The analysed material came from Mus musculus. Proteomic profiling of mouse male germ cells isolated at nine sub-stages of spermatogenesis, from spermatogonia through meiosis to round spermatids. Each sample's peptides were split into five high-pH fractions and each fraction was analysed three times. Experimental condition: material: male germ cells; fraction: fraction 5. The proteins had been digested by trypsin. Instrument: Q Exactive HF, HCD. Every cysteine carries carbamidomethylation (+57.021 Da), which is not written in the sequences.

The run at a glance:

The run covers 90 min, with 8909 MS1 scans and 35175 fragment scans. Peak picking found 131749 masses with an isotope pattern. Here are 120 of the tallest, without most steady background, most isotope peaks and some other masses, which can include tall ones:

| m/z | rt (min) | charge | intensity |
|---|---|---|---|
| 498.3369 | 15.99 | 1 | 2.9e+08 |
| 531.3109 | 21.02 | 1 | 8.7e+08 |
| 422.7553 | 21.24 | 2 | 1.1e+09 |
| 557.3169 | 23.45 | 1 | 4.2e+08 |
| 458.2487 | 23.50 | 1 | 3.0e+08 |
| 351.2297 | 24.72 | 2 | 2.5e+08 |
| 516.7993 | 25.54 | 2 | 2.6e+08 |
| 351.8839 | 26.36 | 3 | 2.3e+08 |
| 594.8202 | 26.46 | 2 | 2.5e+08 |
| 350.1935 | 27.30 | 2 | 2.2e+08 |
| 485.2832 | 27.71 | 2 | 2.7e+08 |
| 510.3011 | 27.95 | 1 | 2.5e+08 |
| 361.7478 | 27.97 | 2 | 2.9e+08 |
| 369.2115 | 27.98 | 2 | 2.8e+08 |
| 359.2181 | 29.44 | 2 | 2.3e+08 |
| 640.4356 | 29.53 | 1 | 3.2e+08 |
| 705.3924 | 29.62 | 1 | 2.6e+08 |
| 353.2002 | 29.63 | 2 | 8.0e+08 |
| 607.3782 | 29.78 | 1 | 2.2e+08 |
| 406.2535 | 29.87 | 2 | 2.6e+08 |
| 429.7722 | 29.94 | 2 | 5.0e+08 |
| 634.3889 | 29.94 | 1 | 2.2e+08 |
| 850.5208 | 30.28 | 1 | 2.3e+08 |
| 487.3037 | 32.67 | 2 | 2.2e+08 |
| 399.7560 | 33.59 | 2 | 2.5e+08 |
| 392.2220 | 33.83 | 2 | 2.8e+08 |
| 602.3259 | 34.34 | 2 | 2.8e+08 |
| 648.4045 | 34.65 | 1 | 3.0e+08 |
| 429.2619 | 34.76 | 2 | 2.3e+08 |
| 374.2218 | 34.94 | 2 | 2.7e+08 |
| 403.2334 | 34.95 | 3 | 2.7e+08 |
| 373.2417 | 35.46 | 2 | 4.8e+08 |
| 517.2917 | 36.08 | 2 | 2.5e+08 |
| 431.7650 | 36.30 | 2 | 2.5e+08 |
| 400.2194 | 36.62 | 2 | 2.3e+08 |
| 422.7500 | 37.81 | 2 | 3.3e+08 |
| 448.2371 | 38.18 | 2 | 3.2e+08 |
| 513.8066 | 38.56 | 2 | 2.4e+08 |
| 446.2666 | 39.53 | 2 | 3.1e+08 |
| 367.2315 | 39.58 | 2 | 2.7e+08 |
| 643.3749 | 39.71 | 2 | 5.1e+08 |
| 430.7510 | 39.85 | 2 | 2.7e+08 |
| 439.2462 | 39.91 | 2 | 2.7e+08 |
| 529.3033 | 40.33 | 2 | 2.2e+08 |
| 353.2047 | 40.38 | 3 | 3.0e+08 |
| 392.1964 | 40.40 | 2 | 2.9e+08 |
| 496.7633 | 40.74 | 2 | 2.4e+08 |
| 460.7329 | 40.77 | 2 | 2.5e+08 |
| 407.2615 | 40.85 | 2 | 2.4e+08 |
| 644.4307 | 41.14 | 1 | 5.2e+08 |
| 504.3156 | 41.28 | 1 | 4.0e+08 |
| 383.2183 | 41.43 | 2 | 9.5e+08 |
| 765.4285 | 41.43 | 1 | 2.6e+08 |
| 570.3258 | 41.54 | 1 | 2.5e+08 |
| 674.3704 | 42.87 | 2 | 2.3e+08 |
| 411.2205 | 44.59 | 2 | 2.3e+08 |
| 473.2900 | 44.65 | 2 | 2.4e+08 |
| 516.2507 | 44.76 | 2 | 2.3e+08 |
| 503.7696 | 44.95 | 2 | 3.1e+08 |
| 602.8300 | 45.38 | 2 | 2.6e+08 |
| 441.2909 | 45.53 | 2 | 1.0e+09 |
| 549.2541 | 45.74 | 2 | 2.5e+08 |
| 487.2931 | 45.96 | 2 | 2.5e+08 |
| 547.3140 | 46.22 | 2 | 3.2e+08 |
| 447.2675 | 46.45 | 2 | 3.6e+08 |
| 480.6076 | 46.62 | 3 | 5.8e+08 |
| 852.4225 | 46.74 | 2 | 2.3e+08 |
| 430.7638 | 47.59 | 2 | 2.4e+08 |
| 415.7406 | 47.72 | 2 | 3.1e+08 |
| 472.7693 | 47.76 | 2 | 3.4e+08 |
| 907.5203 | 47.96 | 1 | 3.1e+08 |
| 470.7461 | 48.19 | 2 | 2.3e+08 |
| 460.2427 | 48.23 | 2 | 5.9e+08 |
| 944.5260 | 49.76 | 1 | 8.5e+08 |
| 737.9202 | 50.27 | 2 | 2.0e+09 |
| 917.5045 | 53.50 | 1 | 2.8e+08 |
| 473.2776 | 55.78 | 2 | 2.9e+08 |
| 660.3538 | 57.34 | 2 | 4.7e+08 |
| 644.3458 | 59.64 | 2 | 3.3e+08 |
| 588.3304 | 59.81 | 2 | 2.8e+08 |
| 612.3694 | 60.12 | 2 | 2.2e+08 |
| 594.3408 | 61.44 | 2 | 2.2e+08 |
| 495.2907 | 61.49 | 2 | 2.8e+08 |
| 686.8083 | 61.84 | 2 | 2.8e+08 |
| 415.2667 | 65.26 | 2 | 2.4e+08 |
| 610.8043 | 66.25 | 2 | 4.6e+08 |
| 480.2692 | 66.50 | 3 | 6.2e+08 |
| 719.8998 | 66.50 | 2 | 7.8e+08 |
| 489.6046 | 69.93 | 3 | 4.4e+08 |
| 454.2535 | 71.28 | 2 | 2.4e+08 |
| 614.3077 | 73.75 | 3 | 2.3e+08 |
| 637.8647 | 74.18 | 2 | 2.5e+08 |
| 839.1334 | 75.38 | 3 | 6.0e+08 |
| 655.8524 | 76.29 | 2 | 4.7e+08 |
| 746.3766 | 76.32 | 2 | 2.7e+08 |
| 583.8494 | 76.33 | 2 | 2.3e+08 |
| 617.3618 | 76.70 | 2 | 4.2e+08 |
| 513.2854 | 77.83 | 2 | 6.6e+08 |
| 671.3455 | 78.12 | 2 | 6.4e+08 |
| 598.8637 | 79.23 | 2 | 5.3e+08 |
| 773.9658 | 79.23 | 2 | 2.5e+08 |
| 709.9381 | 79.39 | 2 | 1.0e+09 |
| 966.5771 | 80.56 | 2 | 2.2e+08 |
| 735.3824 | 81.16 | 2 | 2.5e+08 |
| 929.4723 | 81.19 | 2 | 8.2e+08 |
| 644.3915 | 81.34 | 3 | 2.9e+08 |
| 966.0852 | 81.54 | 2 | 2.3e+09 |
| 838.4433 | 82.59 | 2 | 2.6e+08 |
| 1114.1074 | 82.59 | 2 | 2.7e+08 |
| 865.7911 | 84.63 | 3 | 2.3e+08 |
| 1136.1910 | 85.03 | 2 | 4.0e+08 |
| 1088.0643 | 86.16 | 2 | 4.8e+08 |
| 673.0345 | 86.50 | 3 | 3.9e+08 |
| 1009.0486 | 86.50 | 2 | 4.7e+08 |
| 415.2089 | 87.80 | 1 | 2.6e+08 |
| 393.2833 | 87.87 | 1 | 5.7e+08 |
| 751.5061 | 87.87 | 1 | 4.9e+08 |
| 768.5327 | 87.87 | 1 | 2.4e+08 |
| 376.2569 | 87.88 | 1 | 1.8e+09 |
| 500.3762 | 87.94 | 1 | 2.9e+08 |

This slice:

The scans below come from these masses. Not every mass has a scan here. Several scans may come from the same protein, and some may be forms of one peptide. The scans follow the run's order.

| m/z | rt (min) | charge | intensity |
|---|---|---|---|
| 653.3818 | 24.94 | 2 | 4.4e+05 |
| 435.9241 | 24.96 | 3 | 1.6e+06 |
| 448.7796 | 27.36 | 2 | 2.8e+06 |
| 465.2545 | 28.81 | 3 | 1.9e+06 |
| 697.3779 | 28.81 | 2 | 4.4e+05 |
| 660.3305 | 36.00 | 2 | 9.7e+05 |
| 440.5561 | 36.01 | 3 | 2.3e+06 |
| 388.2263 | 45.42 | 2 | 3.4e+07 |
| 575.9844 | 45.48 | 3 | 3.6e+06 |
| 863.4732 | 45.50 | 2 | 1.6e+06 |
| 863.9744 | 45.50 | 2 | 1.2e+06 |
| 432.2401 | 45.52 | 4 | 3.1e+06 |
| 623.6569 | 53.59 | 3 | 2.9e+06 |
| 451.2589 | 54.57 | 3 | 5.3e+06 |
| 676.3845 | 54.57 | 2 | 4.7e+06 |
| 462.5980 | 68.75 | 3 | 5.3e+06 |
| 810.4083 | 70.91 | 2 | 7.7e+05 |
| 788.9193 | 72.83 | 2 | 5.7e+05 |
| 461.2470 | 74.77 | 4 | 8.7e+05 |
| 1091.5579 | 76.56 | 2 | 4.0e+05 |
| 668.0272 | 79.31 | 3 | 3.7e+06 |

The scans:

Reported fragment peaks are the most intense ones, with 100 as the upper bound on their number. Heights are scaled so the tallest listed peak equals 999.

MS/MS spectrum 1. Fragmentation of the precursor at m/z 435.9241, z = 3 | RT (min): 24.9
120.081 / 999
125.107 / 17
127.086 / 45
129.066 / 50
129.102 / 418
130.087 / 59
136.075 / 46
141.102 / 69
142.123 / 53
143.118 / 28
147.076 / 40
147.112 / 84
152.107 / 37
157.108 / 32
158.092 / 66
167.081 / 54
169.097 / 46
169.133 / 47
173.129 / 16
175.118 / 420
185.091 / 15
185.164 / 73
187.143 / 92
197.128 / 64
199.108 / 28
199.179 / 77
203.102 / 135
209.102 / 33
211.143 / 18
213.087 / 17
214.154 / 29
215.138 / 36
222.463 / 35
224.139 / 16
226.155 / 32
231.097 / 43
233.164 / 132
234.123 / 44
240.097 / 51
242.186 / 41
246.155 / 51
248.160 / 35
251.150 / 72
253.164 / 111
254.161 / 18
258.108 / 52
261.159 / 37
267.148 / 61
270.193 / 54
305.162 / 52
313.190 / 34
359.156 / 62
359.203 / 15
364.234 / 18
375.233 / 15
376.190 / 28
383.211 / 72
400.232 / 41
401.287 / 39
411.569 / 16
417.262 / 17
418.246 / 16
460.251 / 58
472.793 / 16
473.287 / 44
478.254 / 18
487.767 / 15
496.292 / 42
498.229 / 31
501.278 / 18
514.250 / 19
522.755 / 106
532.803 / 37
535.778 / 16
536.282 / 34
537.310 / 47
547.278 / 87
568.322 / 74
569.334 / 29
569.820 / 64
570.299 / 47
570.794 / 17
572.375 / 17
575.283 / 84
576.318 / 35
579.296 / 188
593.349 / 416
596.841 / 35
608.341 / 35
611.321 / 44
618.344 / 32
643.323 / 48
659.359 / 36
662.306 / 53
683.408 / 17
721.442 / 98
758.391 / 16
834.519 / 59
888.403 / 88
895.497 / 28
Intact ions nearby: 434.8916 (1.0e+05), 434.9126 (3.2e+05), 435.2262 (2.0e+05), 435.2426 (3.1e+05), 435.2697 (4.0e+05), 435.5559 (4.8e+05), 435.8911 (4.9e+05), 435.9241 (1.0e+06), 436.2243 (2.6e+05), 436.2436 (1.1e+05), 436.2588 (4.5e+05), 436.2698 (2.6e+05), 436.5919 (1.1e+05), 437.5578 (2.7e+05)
Best hit: LTEQLKPLHAR, 99%
Peak identities: y1 = 175.118; y2 = 246.155; y3 = 383.211; y4 = 496.292; y5 = 593.349; y6 = 721.442; y10++ = 596.841; b2 = 215.138; y1-H2O = 157.108; y1-NH3 = 158.092; y5-NH3 = 576.318; y8-NH3++ = 473.287; y9-H2O++ = 537.310; b2-H2O = 197.128; a2 = 187.143; internal-TEQ = 359.156

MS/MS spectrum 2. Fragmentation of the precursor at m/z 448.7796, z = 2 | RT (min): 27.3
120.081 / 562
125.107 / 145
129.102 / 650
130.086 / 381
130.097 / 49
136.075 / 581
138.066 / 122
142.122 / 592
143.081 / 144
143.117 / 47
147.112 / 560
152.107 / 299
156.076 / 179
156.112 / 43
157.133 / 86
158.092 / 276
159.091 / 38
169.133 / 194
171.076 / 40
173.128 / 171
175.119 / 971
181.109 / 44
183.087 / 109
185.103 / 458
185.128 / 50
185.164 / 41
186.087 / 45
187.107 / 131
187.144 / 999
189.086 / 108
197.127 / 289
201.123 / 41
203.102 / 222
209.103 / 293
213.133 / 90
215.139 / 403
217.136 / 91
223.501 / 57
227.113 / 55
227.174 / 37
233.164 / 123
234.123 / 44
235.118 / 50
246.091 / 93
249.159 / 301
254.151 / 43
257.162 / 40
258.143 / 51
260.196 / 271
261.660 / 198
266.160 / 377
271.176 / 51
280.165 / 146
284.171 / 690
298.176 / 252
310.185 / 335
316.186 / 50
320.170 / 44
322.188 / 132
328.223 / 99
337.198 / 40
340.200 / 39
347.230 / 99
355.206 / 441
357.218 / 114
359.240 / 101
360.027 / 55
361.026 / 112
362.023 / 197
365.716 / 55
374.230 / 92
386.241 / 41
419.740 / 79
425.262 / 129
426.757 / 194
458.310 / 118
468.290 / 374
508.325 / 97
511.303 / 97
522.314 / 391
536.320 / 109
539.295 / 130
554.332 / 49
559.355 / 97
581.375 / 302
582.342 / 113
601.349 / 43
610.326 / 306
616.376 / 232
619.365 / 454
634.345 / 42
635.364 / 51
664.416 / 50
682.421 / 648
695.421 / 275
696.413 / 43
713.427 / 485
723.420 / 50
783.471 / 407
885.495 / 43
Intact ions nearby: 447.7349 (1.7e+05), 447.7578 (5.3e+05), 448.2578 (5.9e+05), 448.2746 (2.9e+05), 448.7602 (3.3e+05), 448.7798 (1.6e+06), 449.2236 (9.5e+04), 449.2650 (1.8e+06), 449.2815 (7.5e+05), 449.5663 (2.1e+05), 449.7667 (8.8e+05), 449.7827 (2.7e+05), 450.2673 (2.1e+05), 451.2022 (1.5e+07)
Best hit: LTTLLAHK, 99%
Peak identities: y1 = 147.112; y2 = 284.171; y3 = 355.206; y4 = 468.290; y5 = 581.375; y6 = 682.421; y7 = 783.471; b2 = 215.139; b3 = 316.186; y1-H2O = 129.102; y1-NH3 = 130.086; y2-H2O = 266.160; y3-H2O = 337.198; y6-H2O = 664.416; b2-H2O = 197.127; b3-H2O = 298.176; a2 = 187.144; internal-LAH = 322.188; internal-TLL = 328.223

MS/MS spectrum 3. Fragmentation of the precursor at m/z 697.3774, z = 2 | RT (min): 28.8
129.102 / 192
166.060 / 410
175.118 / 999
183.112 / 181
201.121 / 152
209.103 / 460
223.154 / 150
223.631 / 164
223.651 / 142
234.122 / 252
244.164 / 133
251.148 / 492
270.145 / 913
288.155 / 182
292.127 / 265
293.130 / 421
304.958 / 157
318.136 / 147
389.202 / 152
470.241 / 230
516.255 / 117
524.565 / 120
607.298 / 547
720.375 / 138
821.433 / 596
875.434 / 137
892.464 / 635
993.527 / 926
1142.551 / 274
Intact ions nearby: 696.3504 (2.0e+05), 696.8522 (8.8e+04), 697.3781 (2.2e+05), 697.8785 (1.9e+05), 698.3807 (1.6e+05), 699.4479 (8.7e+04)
Best hit: ISSLTATLHAHSR, 99%
Peak identities: y1 = 175.118; y4 = 470.241; y5 = 607.298; y6 = 720.375; y7 = 821.433; y8 = 892.464; y9 = 993.527; b2 = 201.121; b3 = 288.155; y8-NH3 = 875.434; b2-H2O = 183.112; b3-H2O = 270.145; internal-HA = 209.103; internal-LH-CO = 223.154; internal-LH = 251.148; internal-SSLT = 389.202

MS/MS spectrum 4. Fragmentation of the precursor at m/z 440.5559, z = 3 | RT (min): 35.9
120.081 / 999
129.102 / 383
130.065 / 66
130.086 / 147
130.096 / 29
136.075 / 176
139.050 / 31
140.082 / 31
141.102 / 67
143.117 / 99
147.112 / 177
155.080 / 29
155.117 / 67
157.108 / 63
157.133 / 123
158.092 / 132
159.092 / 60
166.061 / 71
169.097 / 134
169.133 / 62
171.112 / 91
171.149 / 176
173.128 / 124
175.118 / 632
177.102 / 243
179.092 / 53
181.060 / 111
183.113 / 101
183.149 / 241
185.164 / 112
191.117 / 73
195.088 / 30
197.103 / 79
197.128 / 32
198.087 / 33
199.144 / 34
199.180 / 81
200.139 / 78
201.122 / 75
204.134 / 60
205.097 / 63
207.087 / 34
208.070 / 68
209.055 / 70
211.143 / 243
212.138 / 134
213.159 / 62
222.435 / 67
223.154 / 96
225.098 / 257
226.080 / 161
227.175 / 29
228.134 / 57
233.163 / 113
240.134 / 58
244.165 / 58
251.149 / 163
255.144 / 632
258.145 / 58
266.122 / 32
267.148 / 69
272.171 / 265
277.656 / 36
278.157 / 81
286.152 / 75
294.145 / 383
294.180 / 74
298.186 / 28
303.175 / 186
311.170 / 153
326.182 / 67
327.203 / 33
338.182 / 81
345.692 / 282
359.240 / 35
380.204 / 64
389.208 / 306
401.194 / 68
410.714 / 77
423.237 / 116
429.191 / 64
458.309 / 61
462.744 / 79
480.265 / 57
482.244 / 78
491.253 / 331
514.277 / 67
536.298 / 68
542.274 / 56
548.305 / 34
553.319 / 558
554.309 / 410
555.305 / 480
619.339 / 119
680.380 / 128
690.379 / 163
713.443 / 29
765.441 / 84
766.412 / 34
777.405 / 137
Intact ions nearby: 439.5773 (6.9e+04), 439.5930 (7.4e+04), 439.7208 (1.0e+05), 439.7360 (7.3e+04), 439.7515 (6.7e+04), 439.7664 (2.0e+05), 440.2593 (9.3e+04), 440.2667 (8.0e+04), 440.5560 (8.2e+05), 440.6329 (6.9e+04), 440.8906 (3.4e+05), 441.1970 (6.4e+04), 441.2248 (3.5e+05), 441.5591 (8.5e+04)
Best hit: (-17.03)-QNIGFSHLHQR, 99%
Peak identities: y1 = 175.118; y2 = 303.175; y4 = 553.319; y5 = 690.379; y5++ = 345.692; y6 = 777.405; y6++ = 389.208; y7++ = 462.744; y8++ = 491.253; b2 = 226.080; y1-H2O = 157.108; y1-NH3 = 158.092; y2-NH3 = 286.152; y4-NH3 = 536.298; y6-H2O++ = 380.204; y8-H2O++ = 482.244; b2-H2O = 208.070; b2-NH3 = 209.055; a2 = 198.087; a3 = 311.170; internal-SHL = 338.182; imm(F) = 120.081

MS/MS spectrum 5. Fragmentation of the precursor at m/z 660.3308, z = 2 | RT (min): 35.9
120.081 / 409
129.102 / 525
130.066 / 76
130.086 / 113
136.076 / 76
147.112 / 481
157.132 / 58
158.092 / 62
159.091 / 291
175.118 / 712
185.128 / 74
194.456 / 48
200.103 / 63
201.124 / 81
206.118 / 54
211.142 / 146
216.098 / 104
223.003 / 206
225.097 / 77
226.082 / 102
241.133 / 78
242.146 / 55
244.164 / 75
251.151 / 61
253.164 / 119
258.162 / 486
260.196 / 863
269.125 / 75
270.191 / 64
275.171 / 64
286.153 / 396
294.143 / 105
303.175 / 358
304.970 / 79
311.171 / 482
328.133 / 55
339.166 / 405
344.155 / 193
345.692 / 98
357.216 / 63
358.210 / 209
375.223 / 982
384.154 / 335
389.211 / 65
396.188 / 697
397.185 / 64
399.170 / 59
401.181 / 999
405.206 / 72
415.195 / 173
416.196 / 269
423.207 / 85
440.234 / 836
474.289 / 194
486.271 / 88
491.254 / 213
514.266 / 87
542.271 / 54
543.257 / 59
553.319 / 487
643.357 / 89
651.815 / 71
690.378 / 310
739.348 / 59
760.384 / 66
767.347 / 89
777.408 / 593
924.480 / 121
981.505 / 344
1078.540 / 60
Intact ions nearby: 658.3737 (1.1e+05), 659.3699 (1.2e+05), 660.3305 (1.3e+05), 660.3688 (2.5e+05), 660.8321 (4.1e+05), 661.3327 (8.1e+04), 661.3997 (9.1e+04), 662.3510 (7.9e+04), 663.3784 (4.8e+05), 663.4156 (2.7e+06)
Same neutral mass as scan 4, at another charge and at about the same time. Shared peaks include scan 4's y1, y2, y4, y5, y5++, y6, y6++ and y8++.
Best hit: (-17.03)-QNIGFSHLHQR, 99%
Peak identities: y1 = 175.118; y2 = 303.175; y3 = 440.234; y4 = 553.319; y5 = 690.378; y5++ = 345.692; y6 = 777.408; y6++ = 389.211; y7 = 924.480; y8 = 981.505; y8++ = 491.254; b2 = 226.082; b3 = 339.166; b4 = 396.188; b5 = 543.257; b7 = 767.347; y1-NH3 = 158.092; y2-NH3 = 286.153; y3-NH3 = 423.207; y6-NH3 = 760.384; a3 = 311.171; a7 = 739.348; parent-NH3++ = 651.815; internal-SH = 225.097; internal-HL = 251.151; imm(F) = 120.081

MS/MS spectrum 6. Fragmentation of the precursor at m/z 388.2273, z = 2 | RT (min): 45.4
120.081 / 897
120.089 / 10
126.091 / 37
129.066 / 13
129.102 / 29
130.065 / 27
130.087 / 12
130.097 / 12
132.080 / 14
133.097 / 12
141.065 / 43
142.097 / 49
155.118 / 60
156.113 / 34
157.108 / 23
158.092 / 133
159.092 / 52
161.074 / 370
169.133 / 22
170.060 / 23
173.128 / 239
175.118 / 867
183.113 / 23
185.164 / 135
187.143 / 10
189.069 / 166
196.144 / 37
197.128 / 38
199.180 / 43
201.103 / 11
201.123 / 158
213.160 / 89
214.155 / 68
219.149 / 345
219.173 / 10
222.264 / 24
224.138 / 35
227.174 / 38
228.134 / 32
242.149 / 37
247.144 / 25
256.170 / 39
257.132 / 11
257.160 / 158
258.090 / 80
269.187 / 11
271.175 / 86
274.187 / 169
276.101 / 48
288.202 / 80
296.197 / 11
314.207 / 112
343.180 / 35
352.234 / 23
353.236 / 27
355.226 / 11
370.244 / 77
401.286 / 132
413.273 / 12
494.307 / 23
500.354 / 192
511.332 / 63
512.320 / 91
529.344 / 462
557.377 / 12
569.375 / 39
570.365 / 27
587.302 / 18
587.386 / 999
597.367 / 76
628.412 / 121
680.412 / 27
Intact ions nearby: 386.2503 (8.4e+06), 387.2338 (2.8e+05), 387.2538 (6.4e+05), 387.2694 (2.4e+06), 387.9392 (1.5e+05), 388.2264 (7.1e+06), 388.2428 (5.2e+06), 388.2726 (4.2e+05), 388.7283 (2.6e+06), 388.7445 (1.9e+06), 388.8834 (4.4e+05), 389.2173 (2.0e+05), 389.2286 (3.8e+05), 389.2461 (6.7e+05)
Best hit: GMSLLVR, 90%
Peak identities: y1 = 175.118; y2 = 274.187; y4 = 500.354; y5 = 587.386; b2 = 189.069; b3 = 276.101; y1-H2O = 157.108; y1-NH3 = 158.092; y2-NH3 = 257.160; y3-NH3 = 370.244; y5-H2O = 569.375; b3-H2O = 258.090; a2 = 161.074; internal-SL-CO = 173.128; internal-SL-H2O = 183.113; internal-LV-CO = 185.164; internal-LL-CO = 199.180; internal-SL = 201.123; internal-LV = 213.160; internal-LL = 227.174; internal-SLL-H2O = 296.197; internal-SLL = 314.207; internal-SLLV = 413.273

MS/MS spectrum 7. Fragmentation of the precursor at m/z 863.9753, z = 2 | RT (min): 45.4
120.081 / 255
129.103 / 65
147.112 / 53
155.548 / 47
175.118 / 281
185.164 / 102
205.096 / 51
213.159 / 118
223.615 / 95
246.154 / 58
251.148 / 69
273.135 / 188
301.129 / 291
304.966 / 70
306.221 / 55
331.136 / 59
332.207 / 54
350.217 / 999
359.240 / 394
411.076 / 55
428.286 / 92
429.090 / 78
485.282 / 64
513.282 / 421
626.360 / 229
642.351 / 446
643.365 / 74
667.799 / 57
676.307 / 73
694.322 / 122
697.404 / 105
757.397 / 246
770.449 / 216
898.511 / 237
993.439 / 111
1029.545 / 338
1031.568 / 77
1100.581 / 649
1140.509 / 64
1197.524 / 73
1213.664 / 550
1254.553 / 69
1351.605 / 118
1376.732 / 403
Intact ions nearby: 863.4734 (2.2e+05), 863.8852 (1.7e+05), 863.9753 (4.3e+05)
Best hit: VLHYLAMQKPADLAR isolated at M+1, 99%
Peak identities: y1 = 175.118; y2 = 246.154; y3 = 359.240; y6 = 642.351; y7 = 770.449; y8 = 898.511; y9 = 1029.545; y10 = 1100.581; y11 = 1213.664; y12 = 1376.732; y13++ = 757.397; b2 = 213.159; b3 = 350.217; b4 = 513.282; b5 = 626.360; b6 = 697.404; b3-H2O = 332.207; a2 = 185.164; a4 = 485.282; internal-LH = 251.148; internal-HY-CO = 273.135; internal-HY = 301.129

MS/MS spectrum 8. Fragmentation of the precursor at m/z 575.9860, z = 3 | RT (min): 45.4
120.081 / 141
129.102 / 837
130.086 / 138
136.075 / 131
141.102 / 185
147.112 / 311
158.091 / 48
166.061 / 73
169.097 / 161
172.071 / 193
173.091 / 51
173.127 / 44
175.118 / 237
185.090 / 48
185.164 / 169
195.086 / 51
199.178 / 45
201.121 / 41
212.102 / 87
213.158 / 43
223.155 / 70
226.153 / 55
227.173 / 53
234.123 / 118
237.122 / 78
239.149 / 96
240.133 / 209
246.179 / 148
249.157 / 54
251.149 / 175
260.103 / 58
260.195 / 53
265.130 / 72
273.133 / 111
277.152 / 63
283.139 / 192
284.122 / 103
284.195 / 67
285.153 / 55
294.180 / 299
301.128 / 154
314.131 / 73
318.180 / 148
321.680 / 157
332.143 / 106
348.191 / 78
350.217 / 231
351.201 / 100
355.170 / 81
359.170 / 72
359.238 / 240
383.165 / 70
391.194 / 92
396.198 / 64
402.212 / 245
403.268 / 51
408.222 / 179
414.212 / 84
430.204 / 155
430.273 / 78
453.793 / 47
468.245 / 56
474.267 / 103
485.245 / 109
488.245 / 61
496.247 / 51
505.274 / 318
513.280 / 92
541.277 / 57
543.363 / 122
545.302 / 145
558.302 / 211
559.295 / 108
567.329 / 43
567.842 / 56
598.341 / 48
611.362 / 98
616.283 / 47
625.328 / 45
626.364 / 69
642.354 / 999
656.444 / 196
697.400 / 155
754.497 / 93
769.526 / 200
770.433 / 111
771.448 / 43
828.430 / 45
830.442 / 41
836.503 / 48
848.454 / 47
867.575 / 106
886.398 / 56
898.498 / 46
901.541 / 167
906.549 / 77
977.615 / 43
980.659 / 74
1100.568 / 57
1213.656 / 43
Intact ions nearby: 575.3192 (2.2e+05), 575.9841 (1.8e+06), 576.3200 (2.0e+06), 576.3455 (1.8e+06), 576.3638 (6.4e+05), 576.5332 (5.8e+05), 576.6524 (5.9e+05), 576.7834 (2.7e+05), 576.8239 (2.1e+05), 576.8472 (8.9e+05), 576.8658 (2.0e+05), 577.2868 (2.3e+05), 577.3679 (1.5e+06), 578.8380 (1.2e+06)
Best hit: VLHYLAMQKPADLAR, 99%
Peak identities: y1 = 175.118; y3 = 359.238; y4 = 474.267; y5 = 545.302; y6 = 642.354; y6++ = 321.680; y8 = 898.498; y11 = 1213.656; b2 = 213.158; b3 = 350.217; b4 = 513.280; b5 = 626.364; b6 = 697.400; b7 = 828.430; y1-NH3 = 158.091; y6-NH3 = 625.328; a2 = 185.164; internal-PAD = 284.122; internal-YLA = 348.191; internal-LHY = 414.212; internal-PADLA = 468.245; internal-HYLA = 485.245; imm(Y) = 136.075
Probable co-eluting peptide: TSGHLLLGVVR, charge 2, m/z 576.35; its peaks: b4 = 383.165; y4 = 430.273; b5 = 496.247; y6 = 656.444; y7 = 769.526

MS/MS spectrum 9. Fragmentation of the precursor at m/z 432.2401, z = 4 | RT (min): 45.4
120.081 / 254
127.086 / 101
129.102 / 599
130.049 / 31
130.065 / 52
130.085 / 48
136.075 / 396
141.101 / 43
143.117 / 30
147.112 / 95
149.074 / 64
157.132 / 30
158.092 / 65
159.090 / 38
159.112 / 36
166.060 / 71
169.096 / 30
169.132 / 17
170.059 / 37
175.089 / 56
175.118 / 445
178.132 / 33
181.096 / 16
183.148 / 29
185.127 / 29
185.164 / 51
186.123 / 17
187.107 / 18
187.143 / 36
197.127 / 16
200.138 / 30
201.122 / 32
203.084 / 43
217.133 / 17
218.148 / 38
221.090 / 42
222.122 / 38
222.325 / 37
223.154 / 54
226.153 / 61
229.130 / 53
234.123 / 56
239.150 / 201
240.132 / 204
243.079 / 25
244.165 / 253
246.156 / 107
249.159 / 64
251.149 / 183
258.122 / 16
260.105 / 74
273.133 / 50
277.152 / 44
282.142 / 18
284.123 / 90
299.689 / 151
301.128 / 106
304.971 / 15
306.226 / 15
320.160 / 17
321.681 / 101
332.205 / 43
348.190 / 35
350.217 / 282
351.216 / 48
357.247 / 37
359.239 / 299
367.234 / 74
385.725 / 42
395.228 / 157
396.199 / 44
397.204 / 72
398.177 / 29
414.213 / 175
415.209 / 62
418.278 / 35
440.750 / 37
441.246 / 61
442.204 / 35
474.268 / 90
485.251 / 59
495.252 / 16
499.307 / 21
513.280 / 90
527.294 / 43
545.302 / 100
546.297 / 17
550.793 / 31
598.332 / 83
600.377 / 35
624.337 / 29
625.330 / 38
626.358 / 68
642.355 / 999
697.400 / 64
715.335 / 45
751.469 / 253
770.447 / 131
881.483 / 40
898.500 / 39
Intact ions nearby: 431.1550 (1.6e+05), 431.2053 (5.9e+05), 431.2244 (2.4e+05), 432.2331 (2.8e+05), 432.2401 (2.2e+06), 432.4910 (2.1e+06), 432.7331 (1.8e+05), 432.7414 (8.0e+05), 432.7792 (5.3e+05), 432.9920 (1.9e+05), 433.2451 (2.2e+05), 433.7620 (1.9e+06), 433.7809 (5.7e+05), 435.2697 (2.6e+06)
Same neutral mass as scan 8, at another charge and at about the same time. The peaks in common include that scan's b6, y1, y3, y4, y5, y6, y6++ and y8.
Best hit: VLHYLAMQKPADLAR, 99%
Peak identities: y1 = 175.118; y2 = 246.156; y3 = 359.239; y4 = 474.268; y5 = 545.302; y6 = 642.355; y6++ = 321.681; y7 = 770.447; y7++ = 385.725; y8 = 898.500; y10++ = 550.793; b3 = 350.217; b4 = 513.280; b5 = 626.358; b6 = 697.400; y1-NH3 = 158.092; y2-NH3 = 229.130; y5-H2O = 527.294; y6-NH3 = 625.330; y8-NH3 = 881.483; y8-H2O++ = 440.750; y8-NH3++ = 441.246; y11-H2O++ = 598.332; b3-H2O = 332.205; a2 = 185.164; internal-PA-CO = 141.101; internal-LA-CO = 157.132; internal-PA = 169.096; internal-AM-CO = 175.089; internal-LA = 185.127; internal-AM = 203.084; internal-LH-CO = 223.154; internal-KP = 226.153; internal-YL-CO = 249.159; internal-LH = 251.149; internal-MQ = 260.105; internal-HY-CO = 273.133; internal-YL = 277.152; internal-PAD = 284.123; internal-HY = 301.128; internal-YLA = 348.190; internal-PADL = 397.204; internal-LHY = 414.213; internal-HYLA = 485.251; imm(Y) = 136.075

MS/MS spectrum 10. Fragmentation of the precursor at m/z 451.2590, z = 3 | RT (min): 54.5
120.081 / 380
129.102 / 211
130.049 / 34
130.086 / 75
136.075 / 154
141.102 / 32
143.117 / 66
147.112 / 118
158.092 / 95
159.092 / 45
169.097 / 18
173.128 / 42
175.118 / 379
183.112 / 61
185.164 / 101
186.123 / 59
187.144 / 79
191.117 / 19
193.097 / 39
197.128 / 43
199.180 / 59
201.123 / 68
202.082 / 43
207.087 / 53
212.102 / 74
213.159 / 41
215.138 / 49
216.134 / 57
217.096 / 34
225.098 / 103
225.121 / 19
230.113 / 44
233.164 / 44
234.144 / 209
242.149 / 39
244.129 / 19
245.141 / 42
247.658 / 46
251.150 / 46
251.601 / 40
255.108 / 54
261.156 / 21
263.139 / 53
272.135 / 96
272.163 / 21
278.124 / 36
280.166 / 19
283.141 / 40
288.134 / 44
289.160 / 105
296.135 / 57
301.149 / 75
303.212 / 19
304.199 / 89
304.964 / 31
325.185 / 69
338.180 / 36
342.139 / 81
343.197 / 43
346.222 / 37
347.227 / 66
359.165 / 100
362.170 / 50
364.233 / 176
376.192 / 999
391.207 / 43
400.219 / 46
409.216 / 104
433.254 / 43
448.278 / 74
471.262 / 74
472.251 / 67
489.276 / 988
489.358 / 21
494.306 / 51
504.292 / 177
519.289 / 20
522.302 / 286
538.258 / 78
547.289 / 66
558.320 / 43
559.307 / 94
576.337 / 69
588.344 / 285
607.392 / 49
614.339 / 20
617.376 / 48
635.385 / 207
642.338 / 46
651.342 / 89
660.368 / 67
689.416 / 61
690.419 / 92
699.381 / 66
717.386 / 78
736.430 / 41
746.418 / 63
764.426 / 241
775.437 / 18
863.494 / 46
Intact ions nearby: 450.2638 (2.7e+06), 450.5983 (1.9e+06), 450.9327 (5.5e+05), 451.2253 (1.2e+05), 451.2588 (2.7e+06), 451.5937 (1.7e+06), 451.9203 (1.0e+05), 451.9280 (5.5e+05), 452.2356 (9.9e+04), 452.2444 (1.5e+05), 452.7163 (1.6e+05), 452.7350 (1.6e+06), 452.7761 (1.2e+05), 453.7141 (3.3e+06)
Best hit: LLHSALEVLSNR, 99%
Peak identities: y1 = 175.118; y2 = 289.160; y3 = 376.192; y4 = 489.276; y4++ = 245.141; y5 = 588.344; y6 = 717.386; b3 = 364.233; b5 = 522.302; b6 = 635.385; b7 = 764.426; b8 = 863.494; y1-NH3 = 158.092; y2-NH3 = 272.135; y3-NH3 = 359.165; y4-H2O = 471.262; y4-NH3 = 472.251; y6-H2O = 699.381; b3-H2O = 346.222; b4-H2O = 433.254; b5-H2O = 504.292; b6-H2O = 617.376; b7-H2O = 746.418; a2 = 199.180; a5 = 494.306; a6 = 607.392; a7 = 736.430; internal-LS-CO = 173.128; internal-LS-H2O = 183.112; internal-VL-CO = 185.164; internal-LS = 201.123; internal-SN = 202.082; internal-HS-H2O = 207.087; internal-VL = 213.159; internal-HS = 225.098; internal-LH = 251.150; internal-HSA-H2O = 278.124; internal-HSA = 296.135; internal-LHS = 338.180; internal-LHSA = 409.216

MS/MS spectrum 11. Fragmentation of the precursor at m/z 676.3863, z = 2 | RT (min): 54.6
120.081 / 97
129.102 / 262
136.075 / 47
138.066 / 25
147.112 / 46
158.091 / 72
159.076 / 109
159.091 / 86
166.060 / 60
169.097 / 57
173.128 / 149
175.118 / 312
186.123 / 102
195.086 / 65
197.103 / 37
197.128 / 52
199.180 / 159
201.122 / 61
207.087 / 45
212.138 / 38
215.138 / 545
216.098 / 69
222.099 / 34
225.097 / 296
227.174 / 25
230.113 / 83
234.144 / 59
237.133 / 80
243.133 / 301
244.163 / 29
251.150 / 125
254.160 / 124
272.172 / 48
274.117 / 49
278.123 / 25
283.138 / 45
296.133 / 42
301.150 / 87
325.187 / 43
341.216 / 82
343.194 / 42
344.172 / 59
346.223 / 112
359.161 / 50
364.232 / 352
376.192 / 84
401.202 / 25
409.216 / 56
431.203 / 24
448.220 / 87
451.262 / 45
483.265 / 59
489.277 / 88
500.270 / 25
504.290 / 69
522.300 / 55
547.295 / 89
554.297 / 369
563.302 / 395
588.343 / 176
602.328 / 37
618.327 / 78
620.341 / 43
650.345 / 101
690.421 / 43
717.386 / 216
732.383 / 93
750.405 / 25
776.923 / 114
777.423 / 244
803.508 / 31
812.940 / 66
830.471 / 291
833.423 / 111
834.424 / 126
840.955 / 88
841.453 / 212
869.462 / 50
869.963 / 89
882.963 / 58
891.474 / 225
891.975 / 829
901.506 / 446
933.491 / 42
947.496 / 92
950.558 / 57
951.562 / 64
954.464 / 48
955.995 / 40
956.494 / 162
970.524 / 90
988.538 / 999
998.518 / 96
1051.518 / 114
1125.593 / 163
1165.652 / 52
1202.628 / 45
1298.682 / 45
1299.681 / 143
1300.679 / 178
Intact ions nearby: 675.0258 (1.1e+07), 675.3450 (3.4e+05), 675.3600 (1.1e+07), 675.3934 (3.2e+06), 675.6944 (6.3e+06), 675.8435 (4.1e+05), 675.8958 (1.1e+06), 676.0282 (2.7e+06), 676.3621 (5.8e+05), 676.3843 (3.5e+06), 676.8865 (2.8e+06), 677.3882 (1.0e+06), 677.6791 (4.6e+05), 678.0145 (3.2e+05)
The same neutral mass as scan 10, at another charge and at about the same time. Recurring here: scan 10's b3, b5, y1, y3, y4, y5 and y6.
Best hit: LLHSALEVLSNR, 99%
Peak identities: y1 = 175.118; y3 = 376.192; y4 = 489.277; y5 = 588.343; y6 = 717.386; y7 = 830.471; y8 = 901.506; y9 = 988.538; y10 = 1125.593; y10++ = 563.302; b2 = 227.174; b3 = 364.232; b4 = 451.262; b5 = 522.300; y1-NH3 = 158.091; y3-NH3 = 359.161; y9-H2O = 970.524; y10-H2O++ = 554.297; b3-H2O = 346.223; b5-H2O = 504.290; a2 = 199.180; internal-HSA-H2O = 278.123; internal-HSA = 296.133; internal-LHSA = 409.216
Probable co-eluting peptide: LETGAPRPPATVTNAVSWR, charge 3, m/z 675.03; its peaks: b2 = 243.133; b4 = 401.202; y4 = 547.295; y7 = 833.423; y12 = 1298.682

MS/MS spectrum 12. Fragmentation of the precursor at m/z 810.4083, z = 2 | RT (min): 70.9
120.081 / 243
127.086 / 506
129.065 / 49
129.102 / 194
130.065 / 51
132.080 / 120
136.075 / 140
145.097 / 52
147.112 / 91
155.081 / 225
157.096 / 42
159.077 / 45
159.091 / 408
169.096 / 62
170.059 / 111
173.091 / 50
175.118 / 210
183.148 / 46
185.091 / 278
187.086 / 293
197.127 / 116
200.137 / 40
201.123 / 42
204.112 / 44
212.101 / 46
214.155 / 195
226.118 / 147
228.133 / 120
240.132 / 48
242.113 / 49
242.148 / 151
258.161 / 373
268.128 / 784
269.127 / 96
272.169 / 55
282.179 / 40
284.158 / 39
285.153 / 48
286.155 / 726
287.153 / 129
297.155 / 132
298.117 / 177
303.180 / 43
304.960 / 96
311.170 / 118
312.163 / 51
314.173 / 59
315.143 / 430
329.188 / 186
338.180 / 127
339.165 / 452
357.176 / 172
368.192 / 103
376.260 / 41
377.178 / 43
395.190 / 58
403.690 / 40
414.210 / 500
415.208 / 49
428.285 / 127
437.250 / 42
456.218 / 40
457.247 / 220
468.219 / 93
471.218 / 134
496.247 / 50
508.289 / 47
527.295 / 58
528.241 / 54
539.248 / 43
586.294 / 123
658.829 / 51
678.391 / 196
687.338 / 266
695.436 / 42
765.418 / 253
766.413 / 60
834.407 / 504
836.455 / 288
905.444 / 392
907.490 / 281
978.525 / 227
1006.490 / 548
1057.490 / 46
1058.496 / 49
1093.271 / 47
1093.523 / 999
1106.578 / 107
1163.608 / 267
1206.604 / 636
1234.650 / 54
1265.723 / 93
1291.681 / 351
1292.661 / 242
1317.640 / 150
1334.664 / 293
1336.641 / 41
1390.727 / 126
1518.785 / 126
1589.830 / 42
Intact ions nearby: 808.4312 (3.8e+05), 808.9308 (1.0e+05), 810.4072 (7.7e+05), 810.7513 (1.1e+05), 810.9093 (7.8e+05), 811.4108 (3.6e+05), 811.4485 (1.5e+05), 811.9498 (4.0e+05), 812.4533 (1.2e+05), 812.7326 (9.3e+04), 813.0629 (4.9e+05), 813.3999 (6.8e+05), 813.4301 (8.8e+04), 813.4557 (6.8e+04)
Best hit: VWQLSTAFTEQGPR, 99%
Peak identities: y1 = 175.118; y2 = 272.169; y3 = 329.188; y4 = 457.247; y5 = 586.294; y6 = 687.338; y7 = 834.407; y8 = 905.444; y9 = 1006.490; y10 = 1093.523; y11 = 1206.604; y12 = 1334.664; b2 = 286.155; b3 = 414.210; b4 = 527.295; y3-NH3 = 312.163; y12-NH3 = 1317.640; y12-H2O++ = 658.829; a2 = 258.161; internal-GP-CO = 127.086; internal-TA-CO = 145.097; internal-GP = 155.081; internal-TA = 173.091; internal-LS = 201.123; internal-QL-CO = 214.155; internal-QL = 242.148; internal-WQ = 315.143; imm(F) = 120.081; imm(W) = 159.091

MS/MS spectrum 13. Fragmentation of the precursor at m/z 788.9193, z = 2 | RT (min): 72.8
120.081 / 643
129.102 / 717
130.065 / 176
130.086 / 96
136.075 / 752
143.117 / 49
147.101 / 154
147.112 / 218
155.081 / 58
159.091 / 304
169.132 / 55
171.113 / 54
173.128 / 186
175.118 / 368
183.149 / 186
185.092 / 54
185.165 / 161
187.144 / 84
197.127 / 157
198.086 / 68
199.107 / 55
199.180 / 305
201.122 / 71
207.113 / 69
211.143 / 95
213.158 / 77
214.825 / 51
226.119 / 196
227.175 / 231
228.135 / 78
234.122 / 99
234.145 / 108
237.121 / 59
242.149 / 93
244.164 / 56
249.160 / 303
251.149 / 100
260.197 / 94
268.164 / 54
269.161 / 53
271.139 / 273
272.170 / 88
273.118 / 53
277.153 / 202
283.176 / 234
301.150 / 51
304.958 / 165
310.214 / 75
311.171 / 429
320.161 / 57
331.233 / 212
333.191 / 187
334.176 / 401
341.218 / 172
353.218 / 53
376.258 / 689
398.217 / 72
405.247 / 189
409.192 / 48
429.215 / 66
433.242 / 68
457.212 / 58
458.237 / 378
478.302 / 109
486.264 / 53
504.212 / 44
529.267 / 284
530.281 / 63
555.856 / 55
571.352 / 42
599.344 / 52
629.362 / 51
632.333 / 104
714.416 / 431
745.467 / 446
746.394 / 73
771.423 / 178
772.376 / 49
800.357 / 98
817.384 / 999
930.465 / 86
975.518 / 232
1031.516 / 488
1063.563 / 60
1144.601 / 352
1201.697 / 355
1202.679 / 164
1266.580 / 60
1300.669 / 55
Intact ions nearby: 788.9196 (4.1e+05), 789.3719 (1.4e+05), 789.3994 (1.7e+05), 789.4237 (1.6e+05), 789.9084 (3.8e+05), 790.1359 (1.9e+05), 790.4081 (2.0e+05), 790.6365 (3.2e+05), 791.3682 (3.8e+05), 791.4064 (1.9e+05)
Best hit: LYGVITLPPSMTER, 99%
Peak identities: y1 = 175.118; y7 = 817.384; y7++ = 409.192; y8 = 930.465; y9 = 1031.516; y10 = 1144.601; b2 = 277.153; b3 = 334.176; b4 = 433.242; y7-NH3 = 800.357; b6-H2O = 629.362; a2 = 249.160; a4 = 405.247; internal-YGV = 320.161; imm(Y) = 136.075

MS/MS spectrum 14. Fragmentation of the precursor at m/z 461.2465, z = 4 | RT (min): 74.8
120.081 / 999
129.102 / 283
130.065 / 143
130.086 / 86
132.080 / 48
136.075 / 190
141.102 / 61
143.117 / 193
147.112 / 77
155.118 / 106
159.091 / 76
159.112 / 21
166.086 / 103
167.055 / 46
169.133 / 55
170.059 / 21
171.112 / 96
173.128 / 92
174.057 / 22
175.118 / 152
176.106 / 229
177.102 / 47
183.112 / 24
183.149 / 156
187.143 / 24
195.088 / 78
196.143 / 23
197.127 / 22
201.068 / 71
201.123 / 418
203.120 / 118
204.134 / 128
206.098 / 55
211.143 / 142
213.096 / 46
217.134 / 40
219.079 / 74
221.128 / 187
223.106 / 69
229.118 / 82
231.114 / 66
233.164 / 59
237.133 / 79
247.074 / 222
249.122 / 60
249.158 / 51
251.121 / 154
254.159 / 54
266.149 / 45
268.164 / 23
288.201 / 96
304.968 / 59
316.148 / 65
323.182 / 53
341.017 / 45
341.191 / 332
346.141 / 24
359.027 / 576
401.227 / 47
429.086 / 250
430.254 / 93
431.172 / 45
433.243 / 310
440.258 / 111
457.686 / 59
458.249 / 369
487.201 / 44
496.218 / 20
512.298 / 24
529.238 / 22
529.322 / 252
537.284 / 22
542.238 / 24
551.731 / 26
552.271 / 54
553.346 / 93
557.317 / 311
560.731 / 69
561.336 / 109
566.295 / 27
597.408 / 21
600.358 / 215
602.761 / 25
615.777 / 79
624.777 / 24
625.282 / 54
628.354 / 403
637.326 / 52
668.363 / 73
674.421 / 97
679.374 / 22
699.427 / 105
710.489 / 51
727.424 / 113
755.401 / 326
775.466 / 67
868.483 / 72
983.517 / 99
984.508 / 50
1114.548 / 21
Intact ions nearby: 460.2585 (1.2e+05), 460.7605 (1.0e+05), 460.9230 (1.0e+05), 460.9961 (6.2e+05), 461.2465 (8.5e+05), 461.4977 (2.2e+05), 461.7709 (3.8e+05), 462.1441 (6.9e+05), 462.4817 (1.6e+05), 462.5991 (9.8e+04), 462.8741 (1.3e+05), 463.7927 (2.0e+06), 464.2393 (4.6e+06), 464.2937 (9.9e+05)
Best hit: RPFGVAVMDISDIVHGK isolated at M+1, 99%
Peak identities: y1 = 147.112; y2 = 204.134; y3 = 341.191; y4 = 440.258; y5 = 553.346; y6 = 668.363; y7 = 755.401; y8 = 868.483; y9 = 983.517; y10 = 1114.548; b2 = 254.159; b3 = 401.227; b4 = 458.249; b5 = 557.317; b6 = 628.354; b7 = 727.424; y1-H2O = 129.102; y1-NH3 = 130.086; y3-H2O = 323.182; b2-NH3 = 237.133; a4 = 430.254; a5 = 529.322; a6 = 600.358; a7 = 699.427; internal-DIS = 316.148; internal-VMD = 346.141; internal-DISD = 431.172; imm(F) = 120.081

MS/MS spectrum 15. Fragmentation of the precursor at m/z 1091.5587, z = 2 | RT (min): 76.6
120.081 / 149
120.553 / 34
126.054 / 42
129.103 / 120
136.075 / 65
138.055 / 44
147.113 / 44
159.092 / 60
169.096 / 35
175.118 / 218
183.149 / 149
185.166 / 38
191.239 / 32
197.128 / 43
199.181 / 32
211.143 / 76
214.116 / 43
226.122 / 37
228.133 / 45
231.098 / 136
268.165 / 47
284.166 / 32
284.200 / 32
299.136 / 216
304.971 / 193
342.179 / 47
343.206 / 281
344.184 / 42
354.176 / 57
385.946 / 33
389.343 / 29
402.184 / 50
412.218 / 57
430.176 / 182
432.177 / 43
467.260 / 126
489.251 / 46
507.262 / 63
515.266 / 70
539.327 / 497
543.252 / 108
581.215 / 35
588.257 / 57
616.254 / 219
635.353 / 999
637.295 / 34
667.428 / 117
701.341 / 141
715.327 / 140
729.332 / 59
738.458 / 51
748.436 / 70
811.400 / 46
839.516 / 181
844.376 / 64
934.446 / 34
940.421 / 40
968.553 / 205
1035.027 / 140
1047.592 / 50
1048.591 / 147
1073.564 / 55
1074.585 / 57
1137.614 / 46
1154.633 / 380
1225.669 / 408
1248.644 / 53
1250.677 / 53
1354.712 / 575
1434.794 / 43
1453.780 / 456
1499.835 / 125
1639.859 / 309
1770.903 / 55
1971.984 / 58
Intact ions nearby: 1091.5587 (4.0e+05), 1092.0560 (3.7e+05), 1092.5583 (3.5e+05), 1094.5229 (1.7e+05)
Best hit: IPSNMWVEAWETAKPVPAR, 99%
Peak identities: y1 = 175.118; y3 = 343.206; y5 = 539.327; y6 = 667.428; y7 = 738.458; y8 = 839.516; y9 = 968.553; y10 = 1154.633; y11 = 1225.669; y12 = 1354.712; y13 = 1453.780; y14 = 1639.859; y15 = 1770.903; y17 = 1971.984; y18++ = 1035.027; b2 = 211.143; b4 = 412.218; b5 = 543.252; b6 = 729.332; y10-NH3 = 1137.614; y16-NH3++ = 934.446; b8-NH3 = 940.421; a2 = 183.149; a5 = 515.266; a6 = 701.341; internal-PA = 169.096; internal-PV = 197.128; internal-ET = 231.098; internal-VPA = 268.165; internal-PSN = 299.136; internal-PSNM = 430.176; internal-PSNMW = 616.254; internal-PSNMWV = 715.327; imm(W) = 159.092

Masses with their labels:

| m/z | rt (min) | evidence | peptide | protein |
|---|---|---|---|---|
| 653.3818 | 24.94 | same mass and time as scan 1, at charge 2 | LTEQLKPLHAR | Dock5 |
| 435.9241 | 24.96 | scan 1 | LTEQLKPLHAR | Dock5 |
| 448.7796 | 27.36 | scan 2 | LTTLLAHK | Wdr91 |
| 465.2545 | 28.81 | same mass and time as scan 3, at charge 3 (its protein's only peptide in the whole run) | ISSLTATLHAHSR | Nol12 (rests on one peptide) |
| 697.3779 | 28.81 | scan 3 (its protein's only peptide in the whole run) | ISSLTATLHAHSR | Nol12 (rests on one peptide) |
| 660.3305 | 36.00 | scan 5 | (-17.03)-QNIGFSHLHQR | Fancd2 |
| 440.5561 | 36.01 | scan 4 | (-17.03)-QNIGFSHLHQR | Fancd2 |
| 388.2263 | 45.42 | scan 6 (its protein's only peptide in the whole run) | GMSLLVR | Ppp4r3a (or a close relative) (rests on one peptide) |
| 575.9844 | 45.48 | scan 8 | VLHYLAMQKPADLAR | Rab3gap1 |
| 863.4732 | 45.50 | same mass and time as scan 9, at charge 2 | VLHYLAMQKPADLAR | Rab3gap1 |
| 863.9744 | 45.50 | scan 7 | VLHYLAMQKPADLAR isolated at M+1 | Rab3gap1 |
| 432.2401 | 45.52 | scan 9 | VLHYLAMQKPADLAR | Rab3gap1 |
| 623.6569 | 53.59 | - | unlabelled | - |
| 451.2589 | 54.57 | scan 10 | LLHSALEVLSNR | Fancd2 |
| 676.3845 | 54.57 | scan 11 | LLHSALEVLSNR | Fancd2 |
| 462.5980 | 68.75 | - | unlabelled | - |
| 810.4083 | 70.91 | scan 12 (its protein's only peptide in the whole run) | VWQLSTAFTEQGPR | Dync2i2 (rests on one peptide) |
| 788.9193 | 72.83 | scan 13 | LYGVITLPPSMTER | Dock5 |
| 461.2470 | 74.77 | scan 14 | RPFGVAVMDISDIVHGK isolated at M+1 | Dock5 |
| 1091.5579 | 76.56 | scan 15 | IPSNMWVEAWETAKPVPAR | Rab3gap1 |
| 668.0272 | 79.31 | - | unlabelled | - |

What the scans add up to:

- Scans 1, 13 and 14: 3 peptides of Dedicator of cytokinesis protein 5 (Dock5, B2RY04). These scans cover residues 320-336, 1611-1621 and 1636-1649 of its 1868 residues.
- Scans 4, 5, 10 and 11: 2 peptides of Fanconi anemia group D2 protein homolog (Fancd2, Q80V62). These scans cover residues 995-1005 and 1084-1095 of its 1450 residues.
- Scans 7, 8, 9 and 15: 2 peptides of Rab3 GTPase-activating protein catalytic subunit (Rab3gap1, Q80UJ7). These scans cover residues 731-749 and 764-778 of its 981 residues.